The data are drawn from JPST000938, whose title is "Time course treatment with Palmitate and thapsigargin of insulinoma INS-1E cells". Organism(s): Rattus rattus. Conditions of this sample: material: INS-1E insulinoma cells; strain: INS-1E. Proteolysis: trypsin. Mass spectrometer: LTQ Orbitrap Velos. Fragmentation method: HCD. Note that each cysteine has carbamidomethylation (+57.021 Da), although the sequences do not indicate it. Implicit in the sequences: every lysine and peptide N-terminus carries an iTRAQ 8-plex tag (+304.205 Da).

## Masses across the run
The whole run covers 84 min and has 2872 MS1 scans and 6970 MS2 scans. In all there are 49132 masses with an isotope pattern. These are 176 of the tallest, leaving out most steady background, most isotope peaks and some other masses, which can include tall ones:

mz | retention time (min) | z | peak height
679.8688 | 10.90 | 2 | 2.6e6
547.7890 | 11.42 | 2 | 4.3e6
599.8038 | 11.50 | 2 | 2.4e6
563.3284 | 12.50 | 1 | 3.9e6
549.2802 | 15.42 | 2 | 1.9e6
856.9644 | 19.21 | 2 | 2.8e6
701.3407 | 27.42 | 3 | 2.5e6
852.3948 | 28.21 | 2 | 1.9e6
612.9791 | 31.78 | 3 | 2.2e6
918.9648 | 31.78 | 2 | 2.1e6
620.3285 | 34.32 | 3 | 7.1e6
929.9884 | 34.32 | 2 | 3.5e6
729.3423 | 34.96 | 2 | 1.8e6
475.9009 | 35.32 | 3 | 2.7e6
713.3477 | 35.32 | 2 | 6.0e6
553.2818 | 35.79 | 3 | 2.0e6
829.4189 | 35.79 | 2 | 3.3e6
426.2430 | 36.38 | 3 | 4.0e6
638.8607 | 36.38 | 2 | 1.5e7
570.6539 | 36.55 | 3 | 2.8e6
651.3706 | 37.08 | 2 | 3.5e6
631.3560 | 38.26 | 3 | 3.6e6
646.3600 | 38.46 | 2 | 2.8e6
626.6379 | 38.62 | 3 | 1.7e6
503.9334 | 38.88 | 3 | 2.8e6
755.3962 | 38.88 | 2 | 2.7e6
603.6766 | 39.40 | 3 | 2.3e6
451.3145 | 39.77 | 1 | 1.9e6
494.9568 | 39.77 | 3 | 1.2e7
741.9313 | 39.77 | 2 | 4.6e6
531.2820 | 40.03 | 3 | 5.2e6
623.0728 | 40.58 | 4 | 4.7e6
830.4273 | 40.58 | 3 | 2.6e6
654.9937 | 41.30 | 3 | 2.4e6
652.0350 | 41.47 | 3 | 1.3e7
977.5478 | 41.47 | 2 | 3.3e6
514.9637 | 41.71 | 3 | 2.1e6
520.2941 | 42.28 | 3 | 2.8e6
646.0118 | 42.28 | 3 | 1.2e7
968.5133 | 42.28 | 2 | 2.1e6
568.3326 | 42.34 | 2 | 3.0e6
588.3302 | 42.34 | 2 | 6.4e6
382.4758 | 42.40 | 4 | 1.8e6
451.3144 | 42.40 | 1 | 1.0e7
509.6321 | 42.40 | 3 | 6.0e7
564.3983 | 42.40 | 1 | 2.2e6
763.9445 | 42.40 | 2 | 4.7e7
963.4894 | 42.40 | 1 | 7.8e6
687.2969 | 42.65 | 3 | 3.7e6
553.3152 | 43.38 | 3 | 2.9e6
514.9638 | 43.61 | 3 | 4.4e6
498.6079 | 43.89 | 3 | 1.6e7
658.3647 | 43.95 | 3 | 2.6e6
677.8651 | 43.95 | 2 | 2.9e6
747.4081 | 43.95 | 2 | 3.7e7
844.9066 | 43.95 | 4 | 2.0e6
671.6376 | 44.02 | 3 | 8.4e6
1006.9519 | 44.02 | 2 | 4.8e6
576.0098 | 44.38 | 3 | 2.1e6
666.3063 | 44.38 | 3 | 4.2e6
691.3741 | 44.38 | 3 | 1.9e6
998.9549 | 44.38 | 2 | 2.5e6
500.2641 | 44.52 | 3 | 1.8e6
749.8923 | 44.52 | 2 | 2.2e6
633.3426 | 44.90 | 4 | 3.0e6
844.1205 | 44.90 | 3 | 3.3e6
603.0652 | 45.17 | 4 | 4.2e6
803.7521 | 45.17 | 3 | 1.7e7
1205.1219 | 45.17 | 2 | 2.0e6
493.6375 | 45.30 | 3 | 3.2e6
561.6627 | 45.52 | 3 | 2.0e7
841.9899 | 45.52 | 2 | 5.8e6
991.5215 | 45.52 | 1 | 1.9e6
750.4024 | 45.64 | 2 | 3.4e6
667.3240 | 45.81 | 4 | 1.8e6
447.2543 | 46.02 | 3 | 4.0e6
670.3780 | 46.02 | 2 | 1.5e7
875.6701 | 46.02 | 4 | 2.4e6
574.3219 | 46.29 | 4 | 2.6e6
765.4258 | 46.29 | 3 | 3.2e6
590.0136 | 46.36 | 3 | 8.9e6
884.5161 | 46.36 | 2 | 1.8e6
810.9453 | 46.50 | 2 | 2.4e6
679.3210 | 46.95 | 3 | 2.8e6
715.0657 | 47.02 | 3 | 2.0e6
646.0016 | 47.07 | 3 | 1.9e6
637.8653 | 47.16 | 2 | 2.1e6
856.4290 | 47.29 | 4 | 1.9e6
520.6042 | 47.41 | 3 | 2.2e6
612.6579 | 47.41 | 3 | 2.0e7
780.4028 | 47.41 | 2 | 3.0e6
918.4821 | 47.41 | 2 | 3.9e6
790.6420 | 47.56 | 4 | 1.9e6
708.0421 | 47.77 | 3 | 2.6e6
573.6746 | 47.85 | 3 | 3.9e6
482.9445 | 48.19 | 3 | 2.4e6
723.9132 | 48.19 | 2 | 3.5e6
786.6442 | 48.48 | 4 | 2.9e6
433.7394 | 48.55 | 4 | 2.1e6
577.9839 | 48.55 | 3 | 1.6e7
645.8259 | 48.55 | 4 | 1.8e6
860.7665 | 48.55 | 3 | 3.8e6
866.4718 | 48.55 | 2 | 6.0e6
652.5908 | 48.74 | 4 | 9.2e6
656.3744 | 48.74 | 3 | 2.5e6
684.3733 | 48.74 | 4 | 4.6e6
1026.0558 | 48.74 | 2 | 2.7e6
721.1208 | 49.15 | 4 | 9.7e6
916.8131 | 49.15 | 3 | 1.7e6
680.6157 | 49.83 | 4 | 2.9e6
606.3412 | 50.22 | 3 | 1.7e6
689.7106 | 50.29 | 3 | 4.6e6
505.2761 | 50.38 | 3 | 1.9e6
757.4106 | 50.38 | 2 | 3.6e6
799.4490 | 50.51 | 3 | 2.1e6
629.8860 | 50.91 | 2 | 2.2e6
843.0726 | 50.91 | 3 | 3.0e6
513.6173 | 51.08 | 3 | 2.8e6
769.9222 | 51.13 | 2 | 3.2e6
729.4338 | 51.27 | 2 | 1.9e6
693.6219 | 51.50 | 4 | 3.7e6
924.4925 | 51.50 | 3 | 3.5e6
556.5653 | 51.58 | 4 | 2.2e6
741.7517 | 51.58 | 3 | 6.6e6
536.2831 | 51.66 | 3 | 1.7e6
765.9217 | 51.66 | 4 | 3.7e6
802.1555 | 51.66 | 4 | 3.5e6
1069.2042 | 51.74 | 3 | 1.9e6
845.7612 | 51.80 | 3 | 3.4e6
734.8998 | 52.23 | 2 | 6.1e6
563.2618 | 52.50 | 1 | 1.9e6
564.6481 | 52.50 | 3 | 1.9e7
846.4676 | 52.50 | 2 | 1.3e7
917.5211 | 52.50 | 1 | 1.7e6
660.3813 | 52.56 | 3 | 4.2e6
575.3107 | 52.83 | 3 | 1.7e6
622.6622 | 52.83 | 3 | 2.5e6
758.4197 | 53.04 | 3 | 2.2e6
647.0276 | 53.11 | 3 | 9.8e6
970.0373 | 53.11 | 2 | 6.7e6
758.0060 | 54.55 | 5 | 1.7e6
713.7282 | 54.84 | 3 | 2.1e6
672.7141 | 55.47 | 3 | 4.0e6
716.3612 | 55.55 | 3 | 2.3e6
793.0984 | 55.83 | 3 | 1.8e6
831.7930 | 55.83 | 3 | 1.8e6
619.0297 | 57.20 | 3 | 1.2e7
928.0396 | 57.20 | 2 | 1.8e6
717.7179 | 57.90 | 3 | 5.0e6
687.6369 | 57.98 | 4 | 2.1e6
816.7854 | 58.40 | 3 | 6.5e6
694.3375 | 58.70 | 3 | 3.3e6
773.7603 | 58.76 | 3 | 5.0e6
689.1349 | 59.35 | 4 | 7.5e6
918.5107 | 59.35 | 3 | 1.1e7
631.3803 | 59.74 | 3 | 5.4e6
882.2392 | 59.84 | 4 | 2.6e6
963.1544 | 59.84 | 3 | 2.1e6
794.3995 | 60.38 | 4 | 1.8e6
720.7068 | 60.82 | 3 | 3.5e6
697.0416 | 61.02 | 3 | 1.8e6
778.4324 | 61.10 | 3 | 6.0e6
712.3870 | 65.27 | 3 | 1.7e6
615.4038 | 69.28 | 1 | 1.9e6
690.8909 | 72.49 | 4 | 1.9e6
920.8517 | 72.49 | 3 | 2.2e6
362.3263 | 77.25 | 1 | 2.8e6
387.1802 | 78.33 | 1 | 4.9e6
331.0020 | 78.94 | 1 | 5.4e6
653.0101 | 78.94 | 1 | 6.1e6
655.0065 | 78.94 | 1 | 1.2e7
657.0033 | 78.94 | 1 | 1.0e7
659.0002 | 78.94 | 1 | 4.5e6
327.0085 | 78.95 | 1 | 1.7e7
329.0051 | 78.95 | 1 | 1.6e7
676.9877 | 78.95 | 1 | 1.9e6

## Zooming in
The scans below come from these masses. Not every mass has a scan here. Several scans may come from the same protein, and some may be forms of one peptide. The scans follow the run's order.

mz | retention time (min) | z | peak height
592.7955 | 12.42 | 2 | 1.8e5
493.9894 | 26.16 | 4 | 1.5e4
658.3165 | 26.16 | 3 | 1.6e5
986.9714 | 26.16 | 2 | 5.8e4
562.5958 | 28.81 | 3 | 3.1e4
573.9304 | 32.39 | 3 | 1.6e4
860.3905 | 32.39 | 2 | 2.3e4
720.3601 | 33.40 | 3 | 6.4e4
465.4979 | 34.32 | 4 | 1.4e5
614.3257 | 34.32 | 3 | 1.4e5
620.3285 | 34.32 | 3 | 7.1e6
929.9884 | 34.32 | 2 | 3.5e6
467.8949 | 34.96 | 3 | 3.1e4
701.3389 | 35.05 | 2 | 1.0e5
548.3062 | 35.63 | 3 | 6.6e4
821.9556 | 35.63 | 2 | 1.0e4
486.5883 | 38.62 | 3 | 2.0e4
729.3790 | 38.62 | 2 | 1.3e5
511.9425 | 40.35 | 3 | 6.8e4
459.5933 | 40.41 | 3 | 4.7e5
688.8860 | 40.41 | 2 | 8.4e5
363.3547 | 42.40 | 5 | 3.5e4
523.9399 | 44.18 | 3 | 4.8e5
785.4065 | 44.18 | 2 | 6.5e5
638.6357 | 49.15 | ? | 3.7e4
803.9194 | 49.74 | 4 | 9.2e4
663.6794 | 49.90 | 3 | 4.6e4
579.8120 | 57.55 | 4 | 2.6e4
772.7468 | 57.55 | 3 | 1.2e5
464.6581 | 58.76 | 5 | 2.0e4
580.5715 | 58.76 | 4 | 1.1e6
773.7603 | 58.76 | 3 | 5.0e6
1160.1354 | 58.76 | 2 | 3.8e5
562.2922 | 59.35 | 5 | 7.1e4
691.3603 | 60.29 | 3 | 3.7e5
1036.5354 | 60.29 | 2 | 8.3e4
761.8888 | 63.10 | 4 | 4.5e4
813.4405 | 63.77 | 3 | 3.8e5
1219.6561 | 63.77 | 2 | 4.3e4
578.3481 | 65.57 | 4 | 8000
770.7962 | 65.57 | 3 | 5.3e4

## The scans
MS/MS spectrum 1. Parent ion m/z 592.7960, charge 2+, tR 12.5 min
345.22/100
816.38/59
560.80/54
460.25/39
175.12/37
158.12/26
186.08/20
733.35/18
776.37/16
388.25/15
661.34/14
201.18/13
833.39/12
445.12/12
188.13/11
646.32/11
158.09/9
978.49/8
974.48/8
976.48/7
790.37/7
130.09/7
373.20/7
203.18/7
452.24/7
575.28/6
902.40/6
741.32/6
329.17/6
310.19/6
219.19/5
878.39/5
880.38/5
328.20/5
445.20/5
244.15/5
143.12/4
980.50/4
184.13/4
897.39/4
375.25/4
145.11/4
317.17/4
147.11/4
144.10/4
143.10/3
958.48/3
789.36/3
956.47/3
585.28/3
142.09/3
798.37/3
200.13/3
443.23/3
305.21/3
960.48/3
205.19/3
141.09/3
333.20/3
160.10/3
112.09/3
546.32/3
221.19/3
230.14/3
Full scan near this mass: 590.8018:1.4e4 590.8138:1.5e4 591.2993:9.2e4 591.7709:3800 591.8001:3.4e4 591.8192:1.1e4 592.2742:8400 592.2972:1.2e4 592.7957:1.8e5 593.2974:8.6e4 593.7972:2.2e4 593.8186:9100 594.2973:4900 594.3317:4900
Ions assigned:
imm(R-NH3)	112.09
y1-NH3	158.09
y1	175.12
whole tag	305.21
y3-NH3	328.20
y3	345.22
y4-NH3	443.23
b1	452.24
y4	460.25
b3-CH4SO	546.32
precursor-CH4SO^2	560.80
y5	575.28
y6	646.32
b4-CH4SO	661.34
y7	733.35
b5-CH4SO	776.37
b6-CH4SO	833.39
b6	897.39
Matches:
* M[Oxidation]SADDGIR	99%

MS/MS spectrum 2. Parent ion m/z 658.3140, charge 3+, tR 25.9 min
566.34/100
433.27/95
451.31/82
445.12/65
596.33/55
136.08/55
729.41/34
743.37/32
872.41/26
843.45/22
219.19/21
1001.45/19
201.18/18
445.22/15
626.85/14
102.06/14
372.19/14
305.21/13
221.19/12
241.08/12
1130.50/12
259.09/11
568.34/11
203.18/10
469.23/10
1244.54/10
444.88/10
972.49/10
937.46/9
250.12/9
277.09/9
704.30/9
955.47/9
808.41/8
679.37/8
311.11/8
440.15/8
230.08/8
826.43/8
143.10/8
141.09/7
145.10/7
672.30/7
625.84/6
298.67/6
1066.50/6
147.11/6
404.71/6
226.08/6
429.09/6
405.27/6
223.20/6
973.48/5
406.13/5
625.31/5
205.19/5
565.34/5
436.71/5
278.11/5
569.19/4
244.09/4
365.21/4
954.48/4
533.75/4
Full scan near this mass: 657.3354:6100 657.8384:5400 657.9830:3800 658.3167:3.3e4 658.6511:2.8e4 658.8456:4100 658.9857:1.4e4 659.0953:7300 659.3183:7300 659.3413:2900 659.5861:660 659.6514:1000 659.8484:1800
Ions assigned:
imm(E)	102.06
imm(Y)	136.08
internal-EN-H2O	226.08
internal-EE-H2O	241.08
internal-EN	244.09
internal-NY-CO	250.12
internal-EE	259.09
internal-M[Oxidation]E	277.09
internal-NY	278.11
whole tag	305.21
internal-YM[Oxidation]	311.11
y3^2	365.21
a1	405.27
internal-M[Oxidation]EE	406.13
b1	433.27
internal-YM[Oxidation]E	440.15
y1	451.31
y2	566.34
a2	568.34
internal-YM[Oxidation]EE	569.19
b2	596.33
b3-CH4SO	679.37
y3	729.41
b3	743.37
b4-CH4SO	808.41
y4-NH3	826.43
y4	843.45
b4	872.41
b5-CH4SO	937.46
y5-H2O	954.48
y5-NH3	955.47
y5	972.49
y5 isotope	973.48
b5	1001.45
b6-CH4SO	1066.50
b6	1130.50
b7	1244.54
Matches:
* QYM[Oxidation]EEENYDK	90%

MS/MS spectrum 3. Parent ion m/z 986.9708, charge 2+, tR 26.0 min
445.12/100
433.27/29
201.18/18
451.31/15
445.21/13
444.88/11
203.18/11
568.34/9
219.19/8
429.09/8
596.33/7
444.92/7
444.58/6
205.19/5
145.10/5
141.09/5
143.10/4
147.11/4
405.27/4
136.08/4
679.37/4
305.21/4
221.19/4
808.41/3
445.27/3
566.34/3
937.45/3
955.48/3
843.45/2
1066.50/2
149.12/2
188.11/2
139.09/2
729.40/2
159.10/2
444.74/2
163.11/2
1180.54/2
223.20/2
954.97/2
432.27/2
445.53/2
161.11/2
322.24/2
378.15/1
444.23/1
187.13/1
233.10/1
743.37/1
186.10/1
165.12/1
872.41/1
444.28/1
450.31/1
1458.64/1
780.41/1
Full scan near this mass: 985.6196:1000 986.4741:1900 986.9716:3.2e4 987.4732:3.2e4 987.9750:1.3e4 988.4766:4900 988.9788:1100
The same neutral mass as scan 2, in a different charge state and at about the same time. The peaks in common include that scan's b1, b2, b3, b4, y1, y2, y3 and y4.
Ions assigned:
imm(Y)	136.08
whole tag	305.21
a1	405.27
b1	433.27
y1	451.31
y2	566.34
a2	568.34
b2	596.33
b3-CH4SO	679.37
y3	729.40
b3	743.37
b4-CH4SO	808.41
y4	843.45
b4	872.41
b5-CH4SO	937.45
precursor-CH4SO^2	954.97
precursor-CH4SO^2 isotope	955.48
b6-CH4SO	1066.50
b7-CH4SO	1180.54
b9-CH4SO	1458.64
Matches:
* QYM[Oxidation]EEENYDK	99%

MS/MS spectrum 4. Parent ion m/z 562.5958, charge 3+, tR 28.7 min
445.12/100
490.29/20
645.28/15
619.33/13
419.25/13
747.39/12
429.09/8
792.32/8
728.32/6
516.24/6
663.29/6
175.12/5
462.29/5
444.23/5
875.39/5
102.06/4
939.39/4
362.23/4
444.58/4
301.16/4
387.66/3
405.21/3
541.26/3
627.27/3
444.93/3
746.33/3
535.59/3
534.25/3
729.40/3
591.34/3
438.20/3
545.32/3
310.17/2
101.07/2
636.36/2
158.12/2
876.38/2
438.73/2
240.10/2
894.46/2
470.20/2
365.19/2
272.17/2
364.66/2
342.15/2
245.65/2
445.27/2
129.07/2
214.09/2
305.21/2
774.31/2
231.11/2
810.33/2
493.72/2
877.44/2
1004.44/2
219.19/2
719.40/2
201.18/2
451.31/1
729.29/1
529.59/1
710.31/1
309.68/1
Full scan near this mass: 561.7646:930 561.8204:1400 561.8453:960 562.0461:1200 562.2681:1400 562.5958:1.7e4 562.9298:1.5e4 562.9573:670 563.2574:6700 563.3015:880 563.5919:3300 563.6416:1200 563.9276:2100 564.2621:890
Ions assigned: no ion series assigned
Matches: no peptide assigned

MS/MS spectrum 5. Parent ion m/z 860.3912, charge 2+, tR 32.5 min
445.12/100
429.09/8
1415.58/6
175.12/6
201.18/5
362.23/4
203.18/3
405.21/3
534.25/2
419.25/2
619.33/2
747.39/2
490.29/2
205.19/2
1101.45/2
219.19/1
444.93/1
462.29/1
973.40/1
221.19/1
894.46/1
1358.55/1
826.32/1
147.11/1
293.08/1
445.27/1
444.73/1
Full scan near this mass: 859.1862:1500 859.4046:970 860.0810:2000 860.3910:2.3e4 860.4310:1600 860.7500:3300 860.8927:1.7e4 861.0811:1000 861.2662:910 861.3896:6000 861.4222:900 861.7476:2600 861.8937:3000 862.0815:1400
Ions assigned:
y1	175.12
b1	362.23
y3	405.21
b2	419.25
a3	462.29
b3	490.29
y4	534.25
b4	619.33
b5	747.39
y6	826.32
b6	894.46
y7	973.40
y8	1101.45
y11	1358.55
Matches:
* GGAEQFM[Dioxidation]EETER	90%

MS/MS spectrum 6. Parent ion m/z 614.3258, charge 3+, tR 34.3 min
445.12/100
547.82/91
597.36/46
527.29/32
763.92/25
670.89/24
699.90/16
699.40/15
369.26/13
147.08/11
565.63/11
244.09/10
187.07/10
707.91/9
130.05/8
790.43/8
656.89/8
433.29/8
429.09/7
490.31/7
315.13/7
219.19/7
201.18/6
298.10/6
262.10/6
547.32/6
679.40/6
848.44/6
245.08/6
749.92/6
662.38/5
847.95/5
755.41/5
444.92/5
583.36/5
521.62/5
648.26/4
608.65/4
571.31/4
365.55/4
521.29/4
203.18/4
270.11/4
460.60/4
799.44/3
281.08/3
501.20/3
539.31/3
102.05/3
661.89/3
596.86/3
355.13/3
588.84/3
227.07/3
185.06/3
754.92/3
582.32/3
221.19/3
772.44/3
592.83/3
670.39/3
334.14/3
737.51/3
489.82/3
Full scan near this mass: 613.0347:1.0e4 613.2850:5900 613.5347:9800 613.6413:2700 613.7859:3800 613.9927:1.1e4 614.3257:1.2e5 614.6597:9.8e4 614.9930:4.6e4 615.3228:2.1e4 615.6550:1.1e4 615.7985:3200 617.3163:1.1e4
Ions assigned:
imm(E)	102.05
y1-NH3	130.05
y1	147.08
internal-GE	187.07
y2-NH3	227.07
y2	244.09
y3-NH3	298.10
y3	315.13
internal-FGE	334.14
internal-GEAD[Dehydrated]	355.13
b1^2	369.26
b2^2	433.29
b3^2	490.31
y5	501.20
b4-NH3^2	539.31
b4^2	547.82
b5-NH3^2	588.84
b5^2	597.36
precursor-NH3^3	608.65
y6	648.26
b6-H2O^2	661.89
b6-NH3^2	662.38
b6^2	670.89
b7^2	699.40
b7^2 isotope	699.90
b1	737.51
b8-H2O^2	754.92
b8-NH3^2	755.41
b8^2	763.92
b9-H2O^2	790.43
b9^2	799.44
b10^2	847.95
b10^2 isotope	848.44
Matches:
* KQNDVFGEAD[Dehydrated]Q	80%
* KQNDVFGE[Dehydrated]ADQ	5%

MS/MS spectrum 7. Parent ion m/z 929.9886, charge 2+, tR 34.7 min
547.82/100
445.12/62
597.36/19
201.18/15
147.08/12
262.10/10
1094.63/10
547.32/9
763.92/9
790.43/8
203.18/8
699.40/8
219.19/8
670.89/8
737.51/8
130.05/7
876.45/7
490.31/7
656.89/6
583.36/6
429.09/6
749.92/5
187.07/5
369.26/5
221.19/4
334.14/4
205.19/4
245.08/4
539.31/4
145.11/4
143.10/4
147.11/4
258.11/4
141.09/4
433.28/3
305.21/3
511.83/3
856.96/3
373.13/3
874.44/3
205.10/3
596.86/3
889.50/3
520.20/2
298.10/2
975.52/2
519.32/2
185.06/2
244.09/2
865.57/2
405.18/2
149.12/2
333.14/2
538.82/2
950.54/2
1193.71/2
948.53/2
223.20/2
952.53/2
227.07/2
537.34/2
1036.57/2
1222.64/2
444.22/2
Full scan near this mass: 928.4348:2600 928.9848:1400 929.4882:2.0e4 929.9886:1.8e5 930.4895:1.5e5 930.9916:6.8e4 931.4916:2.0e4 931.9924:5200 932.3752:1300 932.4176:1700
Ions assigned:
y1-NH3	130.05
y1	147.08
y2-H2O	244.09
y2-NH3	245.08
internal-GEA	258.11
y2	262.10
whole tag	305.21
y3	333.14
internal-FGE	334.14
internal-GEAD	373.13
internal-FGEA	405.18
b5^2	597.36
b6^2	670.89
b7^2	699.40
b1	737.51
b8^2	763.92
b9-H2O^2	790.43
b10^2	856.96
b2	865.57
b4	1094.63
b5	1193.71
Matches:
* KQNDVFGEADQ	99%

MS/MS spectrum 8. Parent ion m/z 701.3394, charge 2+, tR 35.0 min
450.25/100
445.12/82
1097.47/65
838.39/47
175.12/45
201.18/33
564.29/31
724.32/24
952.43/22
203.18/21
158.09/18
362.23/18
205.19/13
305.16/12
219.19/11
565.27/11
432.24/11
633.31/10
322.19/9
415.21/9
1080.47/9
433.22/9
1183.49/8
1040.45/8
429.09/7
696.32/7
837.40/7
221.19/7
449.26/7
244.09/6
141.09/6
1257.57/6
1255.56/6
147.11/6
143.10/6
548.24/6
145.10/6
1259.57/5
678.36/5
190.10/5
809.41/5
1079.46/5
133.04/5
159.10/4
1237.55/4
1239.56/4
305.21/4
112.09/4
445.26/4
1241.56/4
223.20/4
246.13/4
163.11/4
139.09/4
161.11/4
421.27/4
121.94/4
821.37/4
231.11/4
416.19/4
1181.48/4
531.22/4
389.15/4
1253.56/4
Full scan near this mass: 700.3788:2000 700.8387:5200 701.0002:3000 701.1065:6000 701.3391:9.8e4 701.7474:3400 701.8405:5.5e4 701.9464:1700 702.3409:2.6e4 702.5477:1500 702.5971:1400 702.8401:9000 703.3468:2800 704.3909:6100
Ions assigned:
imm(R-NH3)	112.09
imm(C(cam))	133.04
y1-NH3	158.09
y1	175.12
internal-DQ	244.09
y2-NH3	305.16
whole tag	305.21
y2	322.19
b1	362.23
internal-DCI	389.15
a2	421.27
y3-H2O	432.24
y3-NH3	433.22
b2	449.26
y3	450.25
y4-NH3	548.24
b3	564.29
y4	565.27
y5	678.36
a4	696.32
b4	724.32
a5	809.41
y6-NH3	821.37
b5	837.40
y6	838.39
b6	952.43
y8	1040.45
b7	1080.47
Matches:
* GSDCIDQFR	99%

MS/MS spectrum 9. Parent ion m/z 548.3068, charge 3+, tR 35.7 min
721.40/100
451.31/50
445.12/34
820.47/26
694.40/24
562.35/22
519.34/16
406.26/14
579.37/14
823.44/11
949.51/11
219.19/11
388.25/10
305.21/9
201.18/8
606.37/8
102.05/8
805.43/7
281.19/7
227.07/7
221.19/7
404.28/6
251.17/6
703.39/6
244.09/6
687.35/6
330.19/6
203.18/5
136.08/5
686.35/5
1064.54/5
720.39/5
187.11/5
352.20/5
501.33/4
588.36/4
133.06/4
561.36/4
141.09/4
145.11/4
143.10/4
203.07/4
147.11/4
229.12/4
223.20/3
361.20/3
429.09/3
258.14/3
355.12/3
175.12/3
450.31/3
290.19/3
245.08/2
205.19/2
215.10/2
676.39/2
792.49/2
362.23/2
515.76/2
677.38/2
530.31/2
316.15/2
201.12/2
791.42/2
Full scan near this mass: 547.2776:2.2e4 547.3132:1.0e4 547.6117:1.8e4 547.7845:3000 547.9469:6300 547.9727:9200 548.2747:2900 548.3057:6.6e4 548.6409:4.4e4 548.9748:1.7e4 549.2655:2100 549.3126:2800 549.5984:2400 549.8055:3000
Ions assigned:
imm(E)	102.05
internal-DV-CO	187.11
internal-LS	201.12
internal-SD	203.07
internal-DV	215.10
internal-ED-H2O	227.07
internal-VE	229.12
internal-DQ	244.09
internal-ED	245.08
y2^2	290.19
whole tag	305.21
internal-LSD	316.15
b1	406.26
y1	451.31
b2-H2O	501.33
b2	519.34
y2-H2O	561.36
y2-NH3	562.35
y2	579.37
b3-H2O	588.36
b3	606.37
y3-H2O	676.39
y3-NH3	677.38
y3	694.40
b4-H2O	703.39
b4	721.40
y4-H2O	805.43
b5	820.47
y4	823.44
b6	949.51
b7	1064.54
Matches:
* TLSDVEDQK	99%

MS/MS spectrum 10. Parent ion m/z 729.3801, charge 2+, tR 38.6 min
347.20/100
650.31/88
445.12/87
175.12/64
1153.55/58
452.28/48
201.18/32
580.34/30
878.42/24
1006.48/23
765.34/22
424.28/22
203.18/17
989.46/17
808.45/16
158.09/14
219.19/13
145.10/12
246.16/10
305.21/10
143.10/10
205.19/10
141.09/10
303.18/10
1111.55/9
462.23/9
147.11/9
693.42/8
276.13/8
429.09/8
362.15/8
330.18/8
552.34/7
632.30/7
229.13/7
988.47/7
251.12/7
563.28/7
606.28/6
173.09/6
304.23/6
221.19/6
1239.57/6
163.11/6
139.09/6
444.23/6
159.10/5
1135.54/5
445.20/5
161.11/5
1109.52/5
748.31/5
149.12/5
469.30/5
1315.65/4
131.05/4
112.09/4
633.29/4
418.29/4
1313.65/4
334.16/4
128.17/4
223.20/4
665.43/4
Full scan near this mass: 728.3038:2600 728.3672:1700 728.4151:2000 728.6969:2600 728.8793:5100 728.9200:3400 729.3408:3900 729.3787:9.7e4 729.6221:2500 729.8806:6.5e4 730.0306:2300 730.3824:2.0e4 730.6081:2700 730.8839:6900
Ions assigned:
imm(R-NH3)	112.09
y1-NH3	158.09
internal-TA	173.09
y1	175.12
y2-NH3	229.13
y2	246.16
whole tag	305.21
y3-NH3	330.18
y3	347.20
a1	424.28
y4-H2O	444.23
y4-NH3	445.20
b1	452.28
y4	462.23
a2	552.34
y5	563.28
b2	580.34
y6-H2O	632.30
y6-NH3	633.29
y6	650.31
a3	665.43
b3	693.42
y7-NH3	748.31
y7	765.34
b4	808.45
y8	878.42
y9-H2O	988.47
y9-NH3	989.46
y9	1006.48
b7	1111.55
Matches:
* FQLDSTDTAR	99%

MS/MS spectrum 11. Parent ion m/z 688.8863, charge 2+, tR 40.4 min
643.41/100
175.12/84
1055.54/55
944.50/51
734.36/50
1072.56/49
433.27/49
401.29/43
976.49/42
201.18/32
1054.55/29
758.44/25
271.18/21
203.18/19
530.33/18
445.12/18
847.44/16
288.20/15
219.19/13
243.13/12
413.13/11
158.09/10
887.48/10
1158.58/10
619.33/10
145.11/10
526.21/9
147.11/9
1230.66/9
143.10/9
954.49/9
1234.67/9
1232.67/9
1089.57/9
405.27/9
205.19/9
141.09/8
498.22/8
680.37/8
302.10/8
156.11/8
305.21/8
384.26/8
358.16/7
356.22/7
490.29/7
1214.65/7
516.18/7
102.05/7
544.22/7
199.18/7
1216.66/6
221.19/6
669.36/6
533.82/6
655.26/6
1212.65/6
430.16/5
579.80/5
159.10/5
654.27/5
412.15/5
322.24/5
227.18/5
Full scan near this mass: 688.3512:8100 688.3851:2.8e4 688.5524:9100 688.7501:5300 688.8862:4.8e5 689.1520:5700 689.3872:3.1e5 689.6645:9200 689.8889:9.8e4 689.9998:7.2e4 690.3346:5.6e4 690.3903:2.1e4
Ions assigned:
imm(E)	102.05
y1-NH3	158.09
y1	175.12
internal-II-CO	199.18
internal-II	227.18
internal-IE	243.13
y2-NH3	271.18
y2	288.20
internal-GED	302.10
whole tag	305.21
internal-IEI	356.22
internal-EDI	358.16
y3-NH3	384.26
y3	401.29
a1	405.27
b1	433.27
b2	490.29
y4	530.33
b3	619.33
y5	643.41
precursor-NH3^2	680.37
b4	734.36
y6	758.44
b5	847.44
y7	887.48
y8	944.50
b6	976.49
b7	1089.57
Matches:
* QGEDIEIIR	99%

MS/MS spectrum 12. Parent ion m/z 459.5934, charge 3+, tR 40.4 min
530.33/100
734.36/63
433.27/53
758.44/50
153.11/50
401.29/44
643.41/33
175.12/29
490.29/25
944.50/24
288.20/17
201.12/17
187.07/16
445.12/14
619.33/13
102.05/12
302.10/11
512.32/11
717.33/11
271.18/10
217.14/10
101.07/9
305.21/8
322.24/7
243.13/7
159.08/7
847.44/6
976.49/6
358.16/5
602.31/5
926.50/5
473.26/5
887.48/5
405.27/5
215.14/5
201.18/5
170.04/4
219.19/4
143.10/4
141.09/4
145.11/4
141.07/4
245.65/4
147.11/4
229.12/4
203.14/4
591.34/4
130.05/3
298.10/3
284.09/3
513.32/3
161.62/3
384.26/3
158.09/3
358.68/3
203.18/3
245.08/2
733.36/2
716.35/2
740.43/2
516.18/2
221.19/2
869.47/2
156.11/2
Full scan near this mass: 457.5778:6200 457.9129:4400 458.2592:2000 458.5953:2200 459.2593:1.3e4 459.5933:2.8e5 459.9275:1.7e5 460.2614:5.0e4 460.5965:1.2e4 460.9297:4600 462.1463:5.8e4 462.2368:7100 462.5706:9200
Same neutral mass as scan 11, at another charge and at about the same time. The peaks in common include that scan's y1, y2, y3, y4, y5, y6, y7 and y8.
Ions assigned:
imm(Q)	101.07
imm(E)	102.05
y1-NH3	158.09
internal-GE-CO	159.08
y1	175.12
internal-GE	187.07
internal-DI-CO	201.12
internal-IE-CO	215.14
internal-DI	229.12
internal-IE	243.13
internal-ED	245.08
y2-NH3	271.18
internal-GED-H2O	284.09
y2	288.20
internal-GED	302.10
whole tag	305.21
internal-EDI	358.16
y3-NH3	384.26
y3	401.29
a1	405.27
b1	433.27
b2-NH3	473.26
b2	490.29
y4-H2O	512.32
y4-H2O isotope	513.32
y4	530.33
a3	591.34
b3-NH3	602.31
b3	619.33
y5	643.41
b4-H2O	716.35
b4-NH3	717.33
b4	734.36
y6-H2O	740.43
y6	758.44
b5	847.44
y7-H2O	869.47
y7	887.48
y8-H2O	926.50
y8	944.50
b6	976.49
Matches:
* QGEDIEIIR	99%

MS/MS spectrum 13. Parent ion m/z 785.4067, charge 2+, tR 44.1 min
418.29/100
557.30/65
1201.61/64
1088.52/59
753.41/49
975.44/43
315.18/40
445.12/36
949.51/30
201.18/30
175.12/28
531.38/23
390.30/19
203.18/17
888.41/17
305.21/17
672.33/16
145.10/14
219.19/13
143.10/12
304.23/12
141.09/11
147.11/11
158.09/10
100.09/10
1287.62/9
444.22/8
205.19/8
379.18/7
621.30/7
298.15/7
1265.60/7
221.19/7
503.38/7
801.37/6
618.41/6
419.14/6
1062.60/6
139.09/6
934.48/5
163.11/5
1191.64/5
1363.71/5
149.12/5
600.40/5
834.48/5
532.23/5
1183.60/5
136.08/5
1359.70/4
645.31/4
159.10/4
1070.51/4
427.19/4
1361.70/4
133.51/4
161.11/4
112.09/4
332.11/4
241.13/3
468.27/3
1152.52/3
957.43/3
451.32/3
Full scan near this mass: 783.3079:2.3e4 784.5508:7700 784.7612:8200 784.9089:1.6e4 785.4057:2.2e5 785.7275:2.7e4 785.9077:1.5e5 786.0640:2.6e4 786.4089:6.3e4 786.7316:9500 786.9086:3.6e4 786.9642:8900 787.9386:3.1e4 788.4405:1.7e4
Ions assigned:
imm(R-NH3)	112.09
y1-NH3	158.09
y1	175.12
whole tag	305.21
y3-CH4SO	315.18
internal-SED	332.11
y3	379.18
a1	390.30
b1	418.29
internal-SSED	419.14
y4-CH4SO	444.22
a2	503.38
b2	531.38
y5-CH4SO	557.30
b3-H2O	600.40
b3	618.41
y5	621.30
y6-CH4SO	672.33
precursor-CH4SO^2	753.41
y7-CH4SO	801.37
b5	834.48
y8-CH4SO	888.41
b6	949.51
y9-CH4SO	975.44
b7	1062.60
y10-CH4SO	1088.52
y10	1152.52
b8	1191.64
Matches:
* LLSSEDIEGM[Oxidation]R	99%

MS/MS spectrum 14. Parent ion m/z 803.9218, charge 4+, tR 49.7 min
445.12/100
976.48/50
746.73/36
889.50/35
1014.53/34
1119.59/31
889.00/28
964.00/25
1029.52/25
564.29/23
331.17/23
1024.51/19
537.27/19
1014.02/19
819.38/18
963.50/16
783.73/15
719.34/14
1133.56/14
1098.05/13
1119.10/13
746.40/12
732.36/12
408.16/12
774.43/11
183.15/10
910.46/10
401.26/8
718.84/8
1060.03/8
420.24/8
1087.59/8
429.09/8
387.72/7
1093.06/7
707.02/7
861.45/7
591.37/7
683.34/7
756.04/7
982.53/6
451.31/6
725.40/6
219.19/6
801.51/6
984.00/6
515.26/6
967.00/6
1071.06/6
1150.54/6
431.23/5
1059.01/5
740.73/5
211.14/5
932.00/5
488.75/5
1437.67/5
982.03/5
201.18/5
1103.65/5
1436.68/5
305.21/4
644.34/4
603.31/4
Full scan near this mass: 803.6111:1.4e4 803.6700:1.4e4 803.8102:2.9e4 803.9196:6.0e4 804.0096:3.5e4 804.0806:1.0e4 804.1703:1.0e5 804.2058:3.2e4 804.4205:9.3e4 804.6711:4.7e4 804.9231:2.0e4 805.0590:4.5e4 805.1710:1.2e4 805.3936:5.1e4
Ions assigned:
whole tag	305.21
internal-PYM[Oxidation]	408.16
b1	420.24
y9^2	515.26
b3	564.29
internal-TGK	591.37
y5	603.31
y12^2	718.84
y12^2 isotope	719.34
y6	732.36
y17^3	746.40
b5	774.43
internal-PITGK	801.51
y7	819.38
b6	861.45
b12^2	889.00
b12^2 isotope	889.50
y14^2	963.50
y14^2 isotope	964.00
b7	976.48
y15-CH4SO^2	982.03
y15-CH4SO^2 isotope	982.53
y15^2	1014.02
y15^2 isotope	1014.53
y9	1029.52
y17^2	1119.10
y17^2 isotope	1119.59
y12	1436.68
y12 isotope	1437.67
Matches:
* DSGPLSDPITGKPYM[Oxidation]PLSEAEEVR	99%

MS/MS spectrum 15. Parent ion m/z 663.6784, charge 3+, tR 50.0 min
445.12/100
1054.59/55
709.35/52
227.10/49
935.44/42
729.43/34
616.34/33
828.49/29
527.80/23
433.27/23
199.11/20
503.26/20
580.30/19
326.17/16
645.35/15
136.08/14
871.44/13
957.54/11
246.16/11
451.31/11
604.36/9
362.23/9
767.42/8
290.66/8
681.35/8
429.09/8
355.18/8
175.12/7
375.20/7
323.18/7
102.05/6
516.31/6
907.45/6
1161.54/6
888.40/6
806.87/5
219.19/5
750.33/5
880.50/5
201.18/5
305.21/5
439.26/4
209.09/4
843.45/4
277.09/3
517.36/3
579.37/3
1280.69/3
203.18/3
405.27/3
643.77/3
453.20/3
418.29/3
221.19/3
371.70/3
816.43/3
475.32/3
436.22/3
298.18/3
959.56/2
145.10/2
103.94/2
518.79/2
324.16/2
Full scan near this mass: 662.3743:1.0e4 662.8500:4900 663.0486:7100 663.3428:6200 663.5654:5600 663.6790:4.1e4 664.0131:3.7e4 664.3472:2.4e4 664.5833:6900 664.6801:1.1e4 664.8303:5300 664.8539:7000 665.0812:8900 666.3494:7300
Ions assigned:
imm(E)	102.05
y1	175.12
internal-EP-CO	199.11
internal-EP-H2O	209.09
internal-EP	227.10
y2	246.16
internal-M[Oxidation]E	277.09
whole tag	305.21
internal-PEP	324.16
internal-PEV	326.17
b1	362.23
y3	375.20
a2	405.27
b2	433.27
internal-PEVL	439.26
internal-EPEP	453.20
y4	503.26
b3-CH4SO	516.31
y9-H2O^2	518.79
y9^2	527.80
b3	580.30
y5	616.34
b4-CH4SO	645.35
a4	681.35
b4	709.35
y6	729.43
y7	828.49
b6-CH4SO	871.44
a6	907.45
b6	935.44
y8	957.54
y9	1054.59
b8	1161.54
y11	1280.69
Matches:
* GAM[Oxidation]EPEPEVLLQEAR	99%

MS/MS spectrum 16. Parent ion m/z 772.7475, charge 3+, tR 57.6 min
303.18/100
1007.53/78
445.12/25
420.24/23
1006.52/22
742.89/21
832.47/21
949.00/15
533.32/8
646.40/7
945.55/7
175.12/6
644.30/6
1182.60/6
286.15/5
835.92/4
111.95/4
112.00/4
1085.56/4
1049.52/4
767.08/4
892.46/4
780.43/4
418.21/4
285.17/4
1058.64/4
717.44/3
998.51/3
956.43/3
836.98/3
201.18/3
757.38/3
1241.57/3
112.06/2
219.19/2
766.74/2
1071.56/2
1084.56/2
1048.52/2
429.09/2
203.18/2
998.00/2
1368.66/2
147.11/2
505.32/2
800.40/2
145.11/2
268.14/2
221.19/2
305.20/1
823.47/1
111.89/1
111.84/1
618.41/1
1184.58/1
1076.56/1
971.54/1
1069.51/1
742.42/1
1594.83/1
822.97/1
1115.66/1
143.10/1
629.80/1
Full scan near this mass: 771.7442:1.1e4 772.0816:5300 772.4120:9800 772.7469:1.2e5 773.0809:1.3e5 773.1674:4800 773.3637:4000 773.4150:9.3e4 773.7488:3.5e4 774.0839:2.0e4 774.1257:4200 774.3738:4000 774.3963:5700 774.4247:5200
Ions assigned:
y1	175.12
y2-H2O	285.17
y2-NH3	286.15
y2	303.18
y3	418.21
b1	420.24
a2	505.32
b2	533.32
a3	618.41
y10^2	629.80
y5	644.30
b3	646.40
b4	717.44
y12^2	742.89
y6	757.38
precursor-H2O^3	766.74
precursor-NH3^3	767.08
b11^2	780.43
y13^2	800.40
b5	832.47
y14^2	835.92
b12^2	836.98
y15^2	892.46
b6	945.55
y16^2	949.00
b15-H2O^2	998.51
b15^2	1007.53
b7	1058.64
b16^2	1071.56
b8	1115.66
y10-NH3	1241.57
Matches:
* DLLADLIGCQRLPEDQR	99%

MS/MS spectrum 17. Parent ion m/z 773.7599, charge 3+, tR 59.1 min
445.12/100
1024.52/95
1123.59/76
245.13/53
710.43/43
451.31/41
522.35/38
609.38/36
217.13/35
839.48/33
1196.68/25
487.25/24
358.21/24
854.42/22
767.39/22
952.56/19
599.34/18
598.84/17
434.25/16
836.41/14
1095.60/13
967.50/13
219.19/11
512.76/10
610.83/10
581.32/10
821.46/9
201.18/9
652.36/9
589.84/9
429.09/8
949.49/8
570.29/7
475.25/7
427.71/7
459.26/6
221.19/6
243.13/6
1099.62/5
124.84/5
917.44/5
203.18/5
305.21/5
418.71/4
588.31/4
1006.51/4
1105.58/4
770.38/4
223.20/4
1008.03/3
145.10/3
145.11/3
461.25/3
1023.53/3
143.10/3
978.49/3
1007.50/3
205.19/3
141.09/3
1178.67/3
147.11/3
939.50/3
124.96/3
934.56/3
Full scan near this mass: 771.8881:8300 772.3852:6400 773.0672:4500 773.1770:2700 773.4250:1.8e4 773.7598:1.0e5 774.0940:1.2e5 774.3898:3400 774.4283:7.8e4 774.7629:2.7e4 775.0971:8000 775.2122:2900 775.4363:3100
Ions assigned:
internal-PF-CO	217.13
internal-LE	243.13
internal-PF	245.13
whole tag	305.21
internal-PFL	358.21
b1	434.25
y1	451.31
internal-PFLE	487.25
y2	522.35
b2	581.32
internal-PFLET	588.31
y8-H2O^2	589.84
y8^2	598.84
y8^2 isotope	599.34
y3	609.38
b3	652.36
y4	710.43
b4	767.39
y5-H2O	821.46
b5-H2O	836.41
y5	839.48
b5	854.42
a6	939.50
b6-H2O	949.49
y6	952.56
b6	967.50
b7-H2O	1006.51
b7-H2O isotope	1007.50
b7	1024.52
a8	1095.60
y7	1099.62
b8-H2O	1105.58
b8	1123.59
y8-H2O	1178.67
y8	1196.68
Matches:
* EFADSLGVPFLETSAK	99%

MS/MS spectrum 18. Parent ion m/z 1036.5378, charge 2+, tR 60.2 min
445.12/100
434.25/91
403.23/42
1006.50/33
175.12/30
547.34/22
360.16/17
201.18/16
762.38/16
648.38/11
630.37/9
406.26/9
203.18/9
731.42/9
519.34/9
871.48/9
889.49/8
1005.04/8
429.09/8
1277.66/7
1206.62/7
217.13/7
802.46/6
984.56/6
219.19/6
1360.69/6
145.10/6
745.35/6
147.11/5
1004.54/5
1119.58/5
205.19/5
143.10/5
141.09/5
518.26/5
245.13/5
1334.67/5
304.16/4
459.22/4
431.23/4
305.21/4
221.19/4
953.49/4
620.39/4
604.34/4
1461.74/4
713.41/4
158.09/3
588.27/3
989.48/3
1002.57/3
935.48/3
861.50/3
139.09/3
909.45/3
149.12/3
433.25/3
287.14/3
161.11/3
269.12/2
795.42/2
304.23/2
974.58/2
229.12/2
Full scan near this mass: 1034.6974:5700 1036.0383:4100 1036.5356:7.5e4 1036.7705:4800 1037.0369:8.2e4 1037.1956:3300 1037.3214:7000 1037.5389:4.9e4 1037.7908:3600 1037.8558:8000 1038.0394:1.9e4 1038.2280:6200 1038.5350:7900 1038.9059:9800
Ions assigned:
y1-NH3	158.09
y1	175.12
internal-PF-CO	217.13
internal-VE	229.12
internal-PF	245.13
y2-NH3	287.14
y2	304.16
whole tag	305.21
internal-PFD	360.16
y3	403.23
a1	406.26
b1	434.25
internal-PFDV	459.22
y4	518.26
a2	519.34
b2	547.34
internal-PFDVE	588.27
a3	620.39
b3-H2O	630.37
b3	648.38
b4-CH4SO	731.42
y6-NH3	745.35
y6	762.38
b4	795.42
b5-CH4SO	802.46
b6-CH4SO	889.49
y7	909.45
b6-H2O	935.48
b6	953.49
y8-NH3	989.48
b7-CH4SO	1002.57
precursor-CH4SO^2	1004.54
precursor-CH4SO^2 isotope	1005.04
y8	1006.50
y9	1119.58
y10	1206.62
y11	1277.66
y12-CH4SO	1360.69
y13-CH4SO	1461.74
Matches:
* ELTM[Oxidation]ASLPFPFDVER	99%

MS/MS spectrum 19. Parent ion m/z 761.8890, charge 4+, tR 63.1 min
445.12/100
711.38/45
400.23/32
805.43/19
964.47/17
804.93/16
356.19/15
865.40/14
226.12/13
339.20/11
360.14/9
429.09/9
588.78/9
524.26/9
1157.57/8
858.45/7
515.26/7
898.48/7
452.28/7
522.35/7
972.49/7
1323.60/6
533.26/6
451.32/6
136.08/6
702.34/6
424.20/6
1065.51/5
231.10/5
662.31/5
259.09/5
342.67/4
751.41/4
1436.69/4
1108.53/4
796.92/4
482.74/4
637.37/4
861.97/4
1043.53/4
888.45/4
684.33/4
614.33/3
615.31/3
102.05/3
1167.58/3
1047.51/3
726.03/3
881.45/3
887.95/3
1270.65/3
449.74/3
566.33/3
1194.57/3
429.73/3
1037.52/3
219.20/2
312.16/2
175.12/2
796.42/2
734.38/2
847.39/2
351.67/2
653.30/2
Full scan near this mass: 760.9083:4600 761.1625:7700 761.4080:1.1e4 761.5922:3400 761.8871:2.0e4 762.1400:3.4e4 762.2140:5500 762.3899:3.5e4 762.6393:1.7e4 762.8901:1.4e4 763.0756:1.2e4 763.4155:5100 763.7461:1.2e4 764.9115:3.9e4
Ions assigned:
imm(E)	102.05
imm(Y)	136.08
y1	175.12
internal-PQ	226.12
internal-TE	231.10
internal-EE	259.09
internal-PVD	312.16
internal-LPQ	339.20
y6^2	356.19
internal-TEE	360.14
y3	400.23
y7^2	429.73
y4	515.26
internal-PQLIN	566.33
y5	614.33
b2	615.31
internal-PQLINA	637.37
b3-H2O	684.33
b3	702.34
y6	711.38
y14-NH3^2	796.42
y14-NH3^2 isotope	796.92
y14^2	804.93
y14^2 isotope	805.43
b4-H2O	847.39
y7	858.45
b4	865.40
b5	964.47
y8	972.49
a6	1037.52
y9	1043.53
b6-H2O	1047.51
b6	1065.51
y10	1157.57
b7	1194.57
y11	1270.65
b8	1323.60
b9	1436.69
Matches:
* M[Oxidation]YSYVTEELPQLINANFPVDPQR	99%

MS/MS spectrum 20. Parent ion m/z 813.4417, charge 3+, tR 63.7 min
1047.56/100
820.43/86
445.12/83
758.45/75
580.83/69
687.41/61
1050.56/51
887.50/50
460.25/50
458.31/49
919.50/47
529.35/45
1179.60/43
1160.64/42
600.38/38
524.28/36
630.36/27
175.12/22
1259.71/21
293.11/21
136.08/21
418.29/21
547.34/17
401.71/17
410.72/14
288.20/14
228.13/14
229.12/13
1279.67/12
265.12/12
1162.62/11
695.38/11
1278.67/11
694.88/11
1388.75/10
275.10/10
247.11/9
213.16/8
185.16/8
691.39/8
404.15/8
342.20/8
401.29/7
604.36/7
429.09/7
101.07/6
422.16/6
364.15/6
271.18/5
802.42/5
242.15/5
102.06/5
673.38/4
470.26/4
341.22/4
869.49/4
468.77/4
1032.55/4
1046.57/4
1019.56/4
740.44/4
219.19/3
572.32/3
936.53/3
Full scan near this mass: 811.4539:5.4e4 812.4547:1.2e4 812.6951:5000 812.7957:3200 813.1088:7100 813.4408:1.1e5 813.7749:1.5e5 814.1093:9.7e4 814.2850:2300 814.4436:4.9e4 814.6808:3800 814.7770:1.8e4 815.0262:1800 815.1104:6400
Ions assigned:
imm(Q)	101.07
imm(E)	102.06
imm(Y)	136.08
y1	175.12
internal-LV-CO	185.16
internal-LV	213.16
internal-VQ	228.13
internal-EV	229.12
internal-QL	242.15
internal-EY-CO	265.12
y2-NH3	271.18
internal-EY-H2O	275.10
y2	288.20
internal-EY	293.11
internal-VQL	341.22
internal-LVE	342.20
internal-YEA	364.15
y3	401.29
internal-EYE-H2O	404.15
b1	418.29
internal-EYE	422.16
y4	458.31
internal-EVQL	470.26
y5	529.35
b2	547.34
y6	600.38
b3	604.36
b4-H2O	673.38
y7	687.41
b4	691.39
y8-H2O	740.44
y8	758.45
b5-H2O	802.42
b5	820.43
y9-H2O	869.49
y9	887.50
b6	919.50
a7	1019.56
y10-H2O	1032.55
b7	1047.56
y10	1050.56
b8	1160.64
y11	1179.60
b9	1259.71
y12	1278.67
y12 isotope	1279.67
b10	1388.75
Matches:
* LEGSEVQLVEYEASAAGLIR	99%

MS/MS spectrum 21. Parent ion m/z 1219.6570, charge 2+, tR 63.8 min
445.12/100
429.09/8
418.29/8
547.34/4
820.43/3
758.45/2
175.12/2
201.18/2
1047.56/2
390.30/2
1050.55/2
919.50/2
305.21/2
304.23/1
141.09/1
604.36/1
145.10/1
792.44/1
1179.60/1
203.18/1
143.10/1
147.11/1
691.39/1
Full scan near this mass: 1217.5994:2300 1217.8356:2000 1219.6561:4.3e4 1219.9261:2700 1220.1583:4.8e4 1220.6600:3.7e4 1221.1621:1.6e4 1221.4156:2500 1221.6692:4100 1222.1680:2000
The same neutral mass as scan 20, at another charge and at about the same time. The peaks in common include that scan's b4, b5, b6, b7, y1, y8, y10 and y11.
Ions assigned:
y1	175.12
whole tag	305.21
a1	390.30
b1	418.29
b2	547.34
b3	604.36
b4	691.39
y8	758.45
a5	792.44
b5	820.43
b6	919.50
b7	1047.56
y10	1050.55
y11	1179.60
Matches:
* LEGSEVQLVEYEASAAGLIR	99%

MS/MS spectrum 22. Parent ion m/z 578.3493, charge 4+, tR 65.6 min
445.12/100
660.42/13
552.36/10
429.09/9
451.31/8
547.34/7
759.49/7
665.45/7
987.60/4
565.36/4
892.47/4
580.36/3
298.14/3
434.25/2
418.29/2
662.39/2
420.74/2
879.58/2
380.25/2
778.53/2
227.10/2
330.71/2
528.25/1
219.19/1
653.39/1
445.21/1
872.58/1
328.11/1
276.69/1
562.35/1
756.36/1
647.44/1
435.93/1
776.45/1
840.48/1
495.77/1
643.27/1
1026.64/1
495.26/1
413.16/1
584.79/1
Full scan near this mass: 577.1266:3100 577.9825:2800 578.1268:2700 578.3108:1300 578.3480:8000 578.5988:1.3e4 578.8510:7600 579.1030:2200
Ions assigned:
y2^2	276.69
internal-PEA	298.14
internal-DPEA	413.16
b1	434.25
internal-PEAF	445.21
y1	451.31
b2	547.34
y2	552.36
y3-H2O	647.44
y9-H2O^2	653.39
b3	660.42
y9^2	662.39
y3	665.45
b4	759.49
y11^2	776.45
y4	778.53
b5	872.58
y5	879.58
b6	987.60
y6	1026.64
Matches:
* ELLVLDPEAFTILTK	99%

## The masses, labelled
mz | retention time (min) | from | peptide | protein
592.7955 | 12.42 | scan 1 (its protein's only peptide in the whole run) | M[Oxidation]SADDGIR | Sntb2 (rests on one peptide)
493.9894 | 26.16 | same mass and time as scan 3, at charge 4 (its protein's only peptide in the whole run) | QYM[Oxidation]EEENYDK | Tomm70 (rests on one peptide)
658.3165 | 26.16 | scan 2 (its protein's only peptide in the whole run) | QYM[Oxidation]EEENYDK | Tomm70 (rests on one peptide)
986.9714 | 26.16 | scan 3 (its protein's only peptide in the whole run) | QYM[Oxidation]EEENYDK | Tomm70 (rests on one peptide)
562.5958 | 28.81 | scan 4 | unlabelled | -
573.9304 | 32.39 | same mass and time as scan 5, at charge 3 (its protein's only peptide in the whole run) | GGAEQFM[Dioxidation]EETER | Cct7 (rests on one peptide)
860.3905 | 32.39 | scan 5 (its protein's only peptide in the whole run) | GGAEQFM[Dioxidation]EETER | Cct7 (rests on one peptide)
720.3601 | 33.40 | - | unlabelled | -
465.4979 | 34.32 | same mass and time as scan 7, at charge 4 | KQNDVFGEADQ | Gdi1
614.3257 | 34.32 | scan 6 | KQNDVFGEAD[Dehydrated]Q (site uncertain) | Gdi1
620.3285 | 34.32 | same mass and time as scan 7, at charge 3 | KQNDVFGEADQ | Gdi1
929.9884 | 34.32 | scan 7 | KQNDVFGEADQ | Gdi1
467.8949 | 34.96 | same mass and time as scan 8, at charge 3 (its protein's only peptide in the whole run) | GSDCIDQFR | Chchd4 (rests on one peptide)
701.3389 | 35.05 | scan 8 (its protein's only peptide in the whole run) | GSDCIDQFR | Chchd4 (rests on one peptide)
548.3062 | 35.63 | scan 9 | TLSDVEDQK | Ubr4
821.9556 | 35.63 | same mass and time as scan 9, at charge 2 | TLSDVEDQK | Ubr4
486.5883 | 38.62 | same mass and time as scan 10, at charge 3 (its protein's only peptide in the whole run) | FQLDSTDTAR | Ciao3 (rests on one peptide)
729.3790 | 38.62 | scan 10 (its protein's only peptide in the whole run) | FQLDSTDTAR | Ciao3 (rests on one peptide)
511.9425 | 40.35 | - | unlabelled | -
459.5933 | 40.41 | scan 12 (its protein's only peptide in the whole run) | QGEDIEIIR | Fyb1 (rests on one peptide)
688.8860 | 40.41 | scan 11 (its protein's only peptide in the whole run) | QGEDIEIIR | Fyb1 (rests on one peptide)
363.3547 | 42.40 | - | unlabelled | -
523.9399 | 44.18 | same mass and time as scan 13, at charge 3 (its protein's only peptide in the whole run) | LLSSEDIEGM[Oxidation]R | Metap1 (rests on one peptide)
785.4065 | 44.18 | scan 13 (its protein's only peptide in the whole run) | LLSSEDIEGM[Oxidation]R | Metap1 (rests on one peptide)
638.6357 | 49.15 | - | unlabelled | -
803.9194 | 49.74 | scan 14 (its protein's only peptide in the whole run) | DSGPLSDPITGKPYM[Oxidation]PLSEAEEVR | Dhx30 (rests on one peptide)
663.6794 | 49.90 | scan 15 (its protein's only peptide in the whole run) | GAM[Oxidation]EPEPEVLLQEAR | Cytokine receptor-like factor 3 (A6HHA1) (rests on one peptide)
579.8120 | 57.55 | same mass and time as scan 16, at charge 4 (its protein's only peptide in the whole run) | DLLADLIGCQRLPEDQR | Prp4k (rests on one peptide)
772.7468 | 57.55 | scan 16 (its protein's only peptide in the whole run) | DLLADLIGCQRLPEDQR | Prp4k (rests on one peptide)
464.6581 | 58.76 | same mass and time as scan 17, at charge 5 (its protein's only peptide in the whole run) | EFADSLGVPFLETSAK | Rab1b (rests on one peptide)
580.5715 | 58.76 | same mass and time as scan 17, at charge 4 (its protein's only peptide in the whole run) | EFADSLGVPFLETSAK | Rab1b (rests on one peptide)
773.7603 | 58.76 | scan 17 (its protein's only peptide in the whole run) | EFADSLGVPFLETSAK | Rab1b (rests on one peptide)
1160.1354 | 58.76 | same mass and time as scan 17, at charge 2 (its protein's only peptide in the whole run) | EFADSLGVPFLETSAK | Rab1b (rests on one peptide)
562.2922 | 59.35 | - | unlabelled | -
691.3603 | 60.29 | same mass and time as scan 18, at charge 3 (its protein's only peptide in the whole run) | ELTM[Oxidation]ASLPFPFDVER | Xrn2 (rests on one peptide)
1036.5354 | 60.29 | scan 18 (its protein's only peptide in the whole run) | ELTM[Oxidation]ASLPFPFDVER | Xrn2 (rests on one peptide)
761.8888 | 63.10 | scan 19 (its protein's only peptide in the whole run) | M[Oxidation]YSYVTEELPQLINANFPVDPQR | Esd (rests on one peptide)
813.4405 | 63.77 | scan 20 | LEGSEVQLVEYEASAAGLIR | Dpp3
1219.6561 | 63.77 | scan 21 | LEGSEVQLVEYEASAAGLIR | Dpp3
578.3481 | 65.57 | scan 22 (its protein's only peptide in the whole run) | ELLVLDPEAFTILTK | Bbs1 (rests on one peptide)
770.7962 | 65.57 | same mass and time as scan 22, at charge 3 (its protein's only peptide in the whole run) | ELLVLDPEAFTILTK | Bbs1 (rests on one peptide)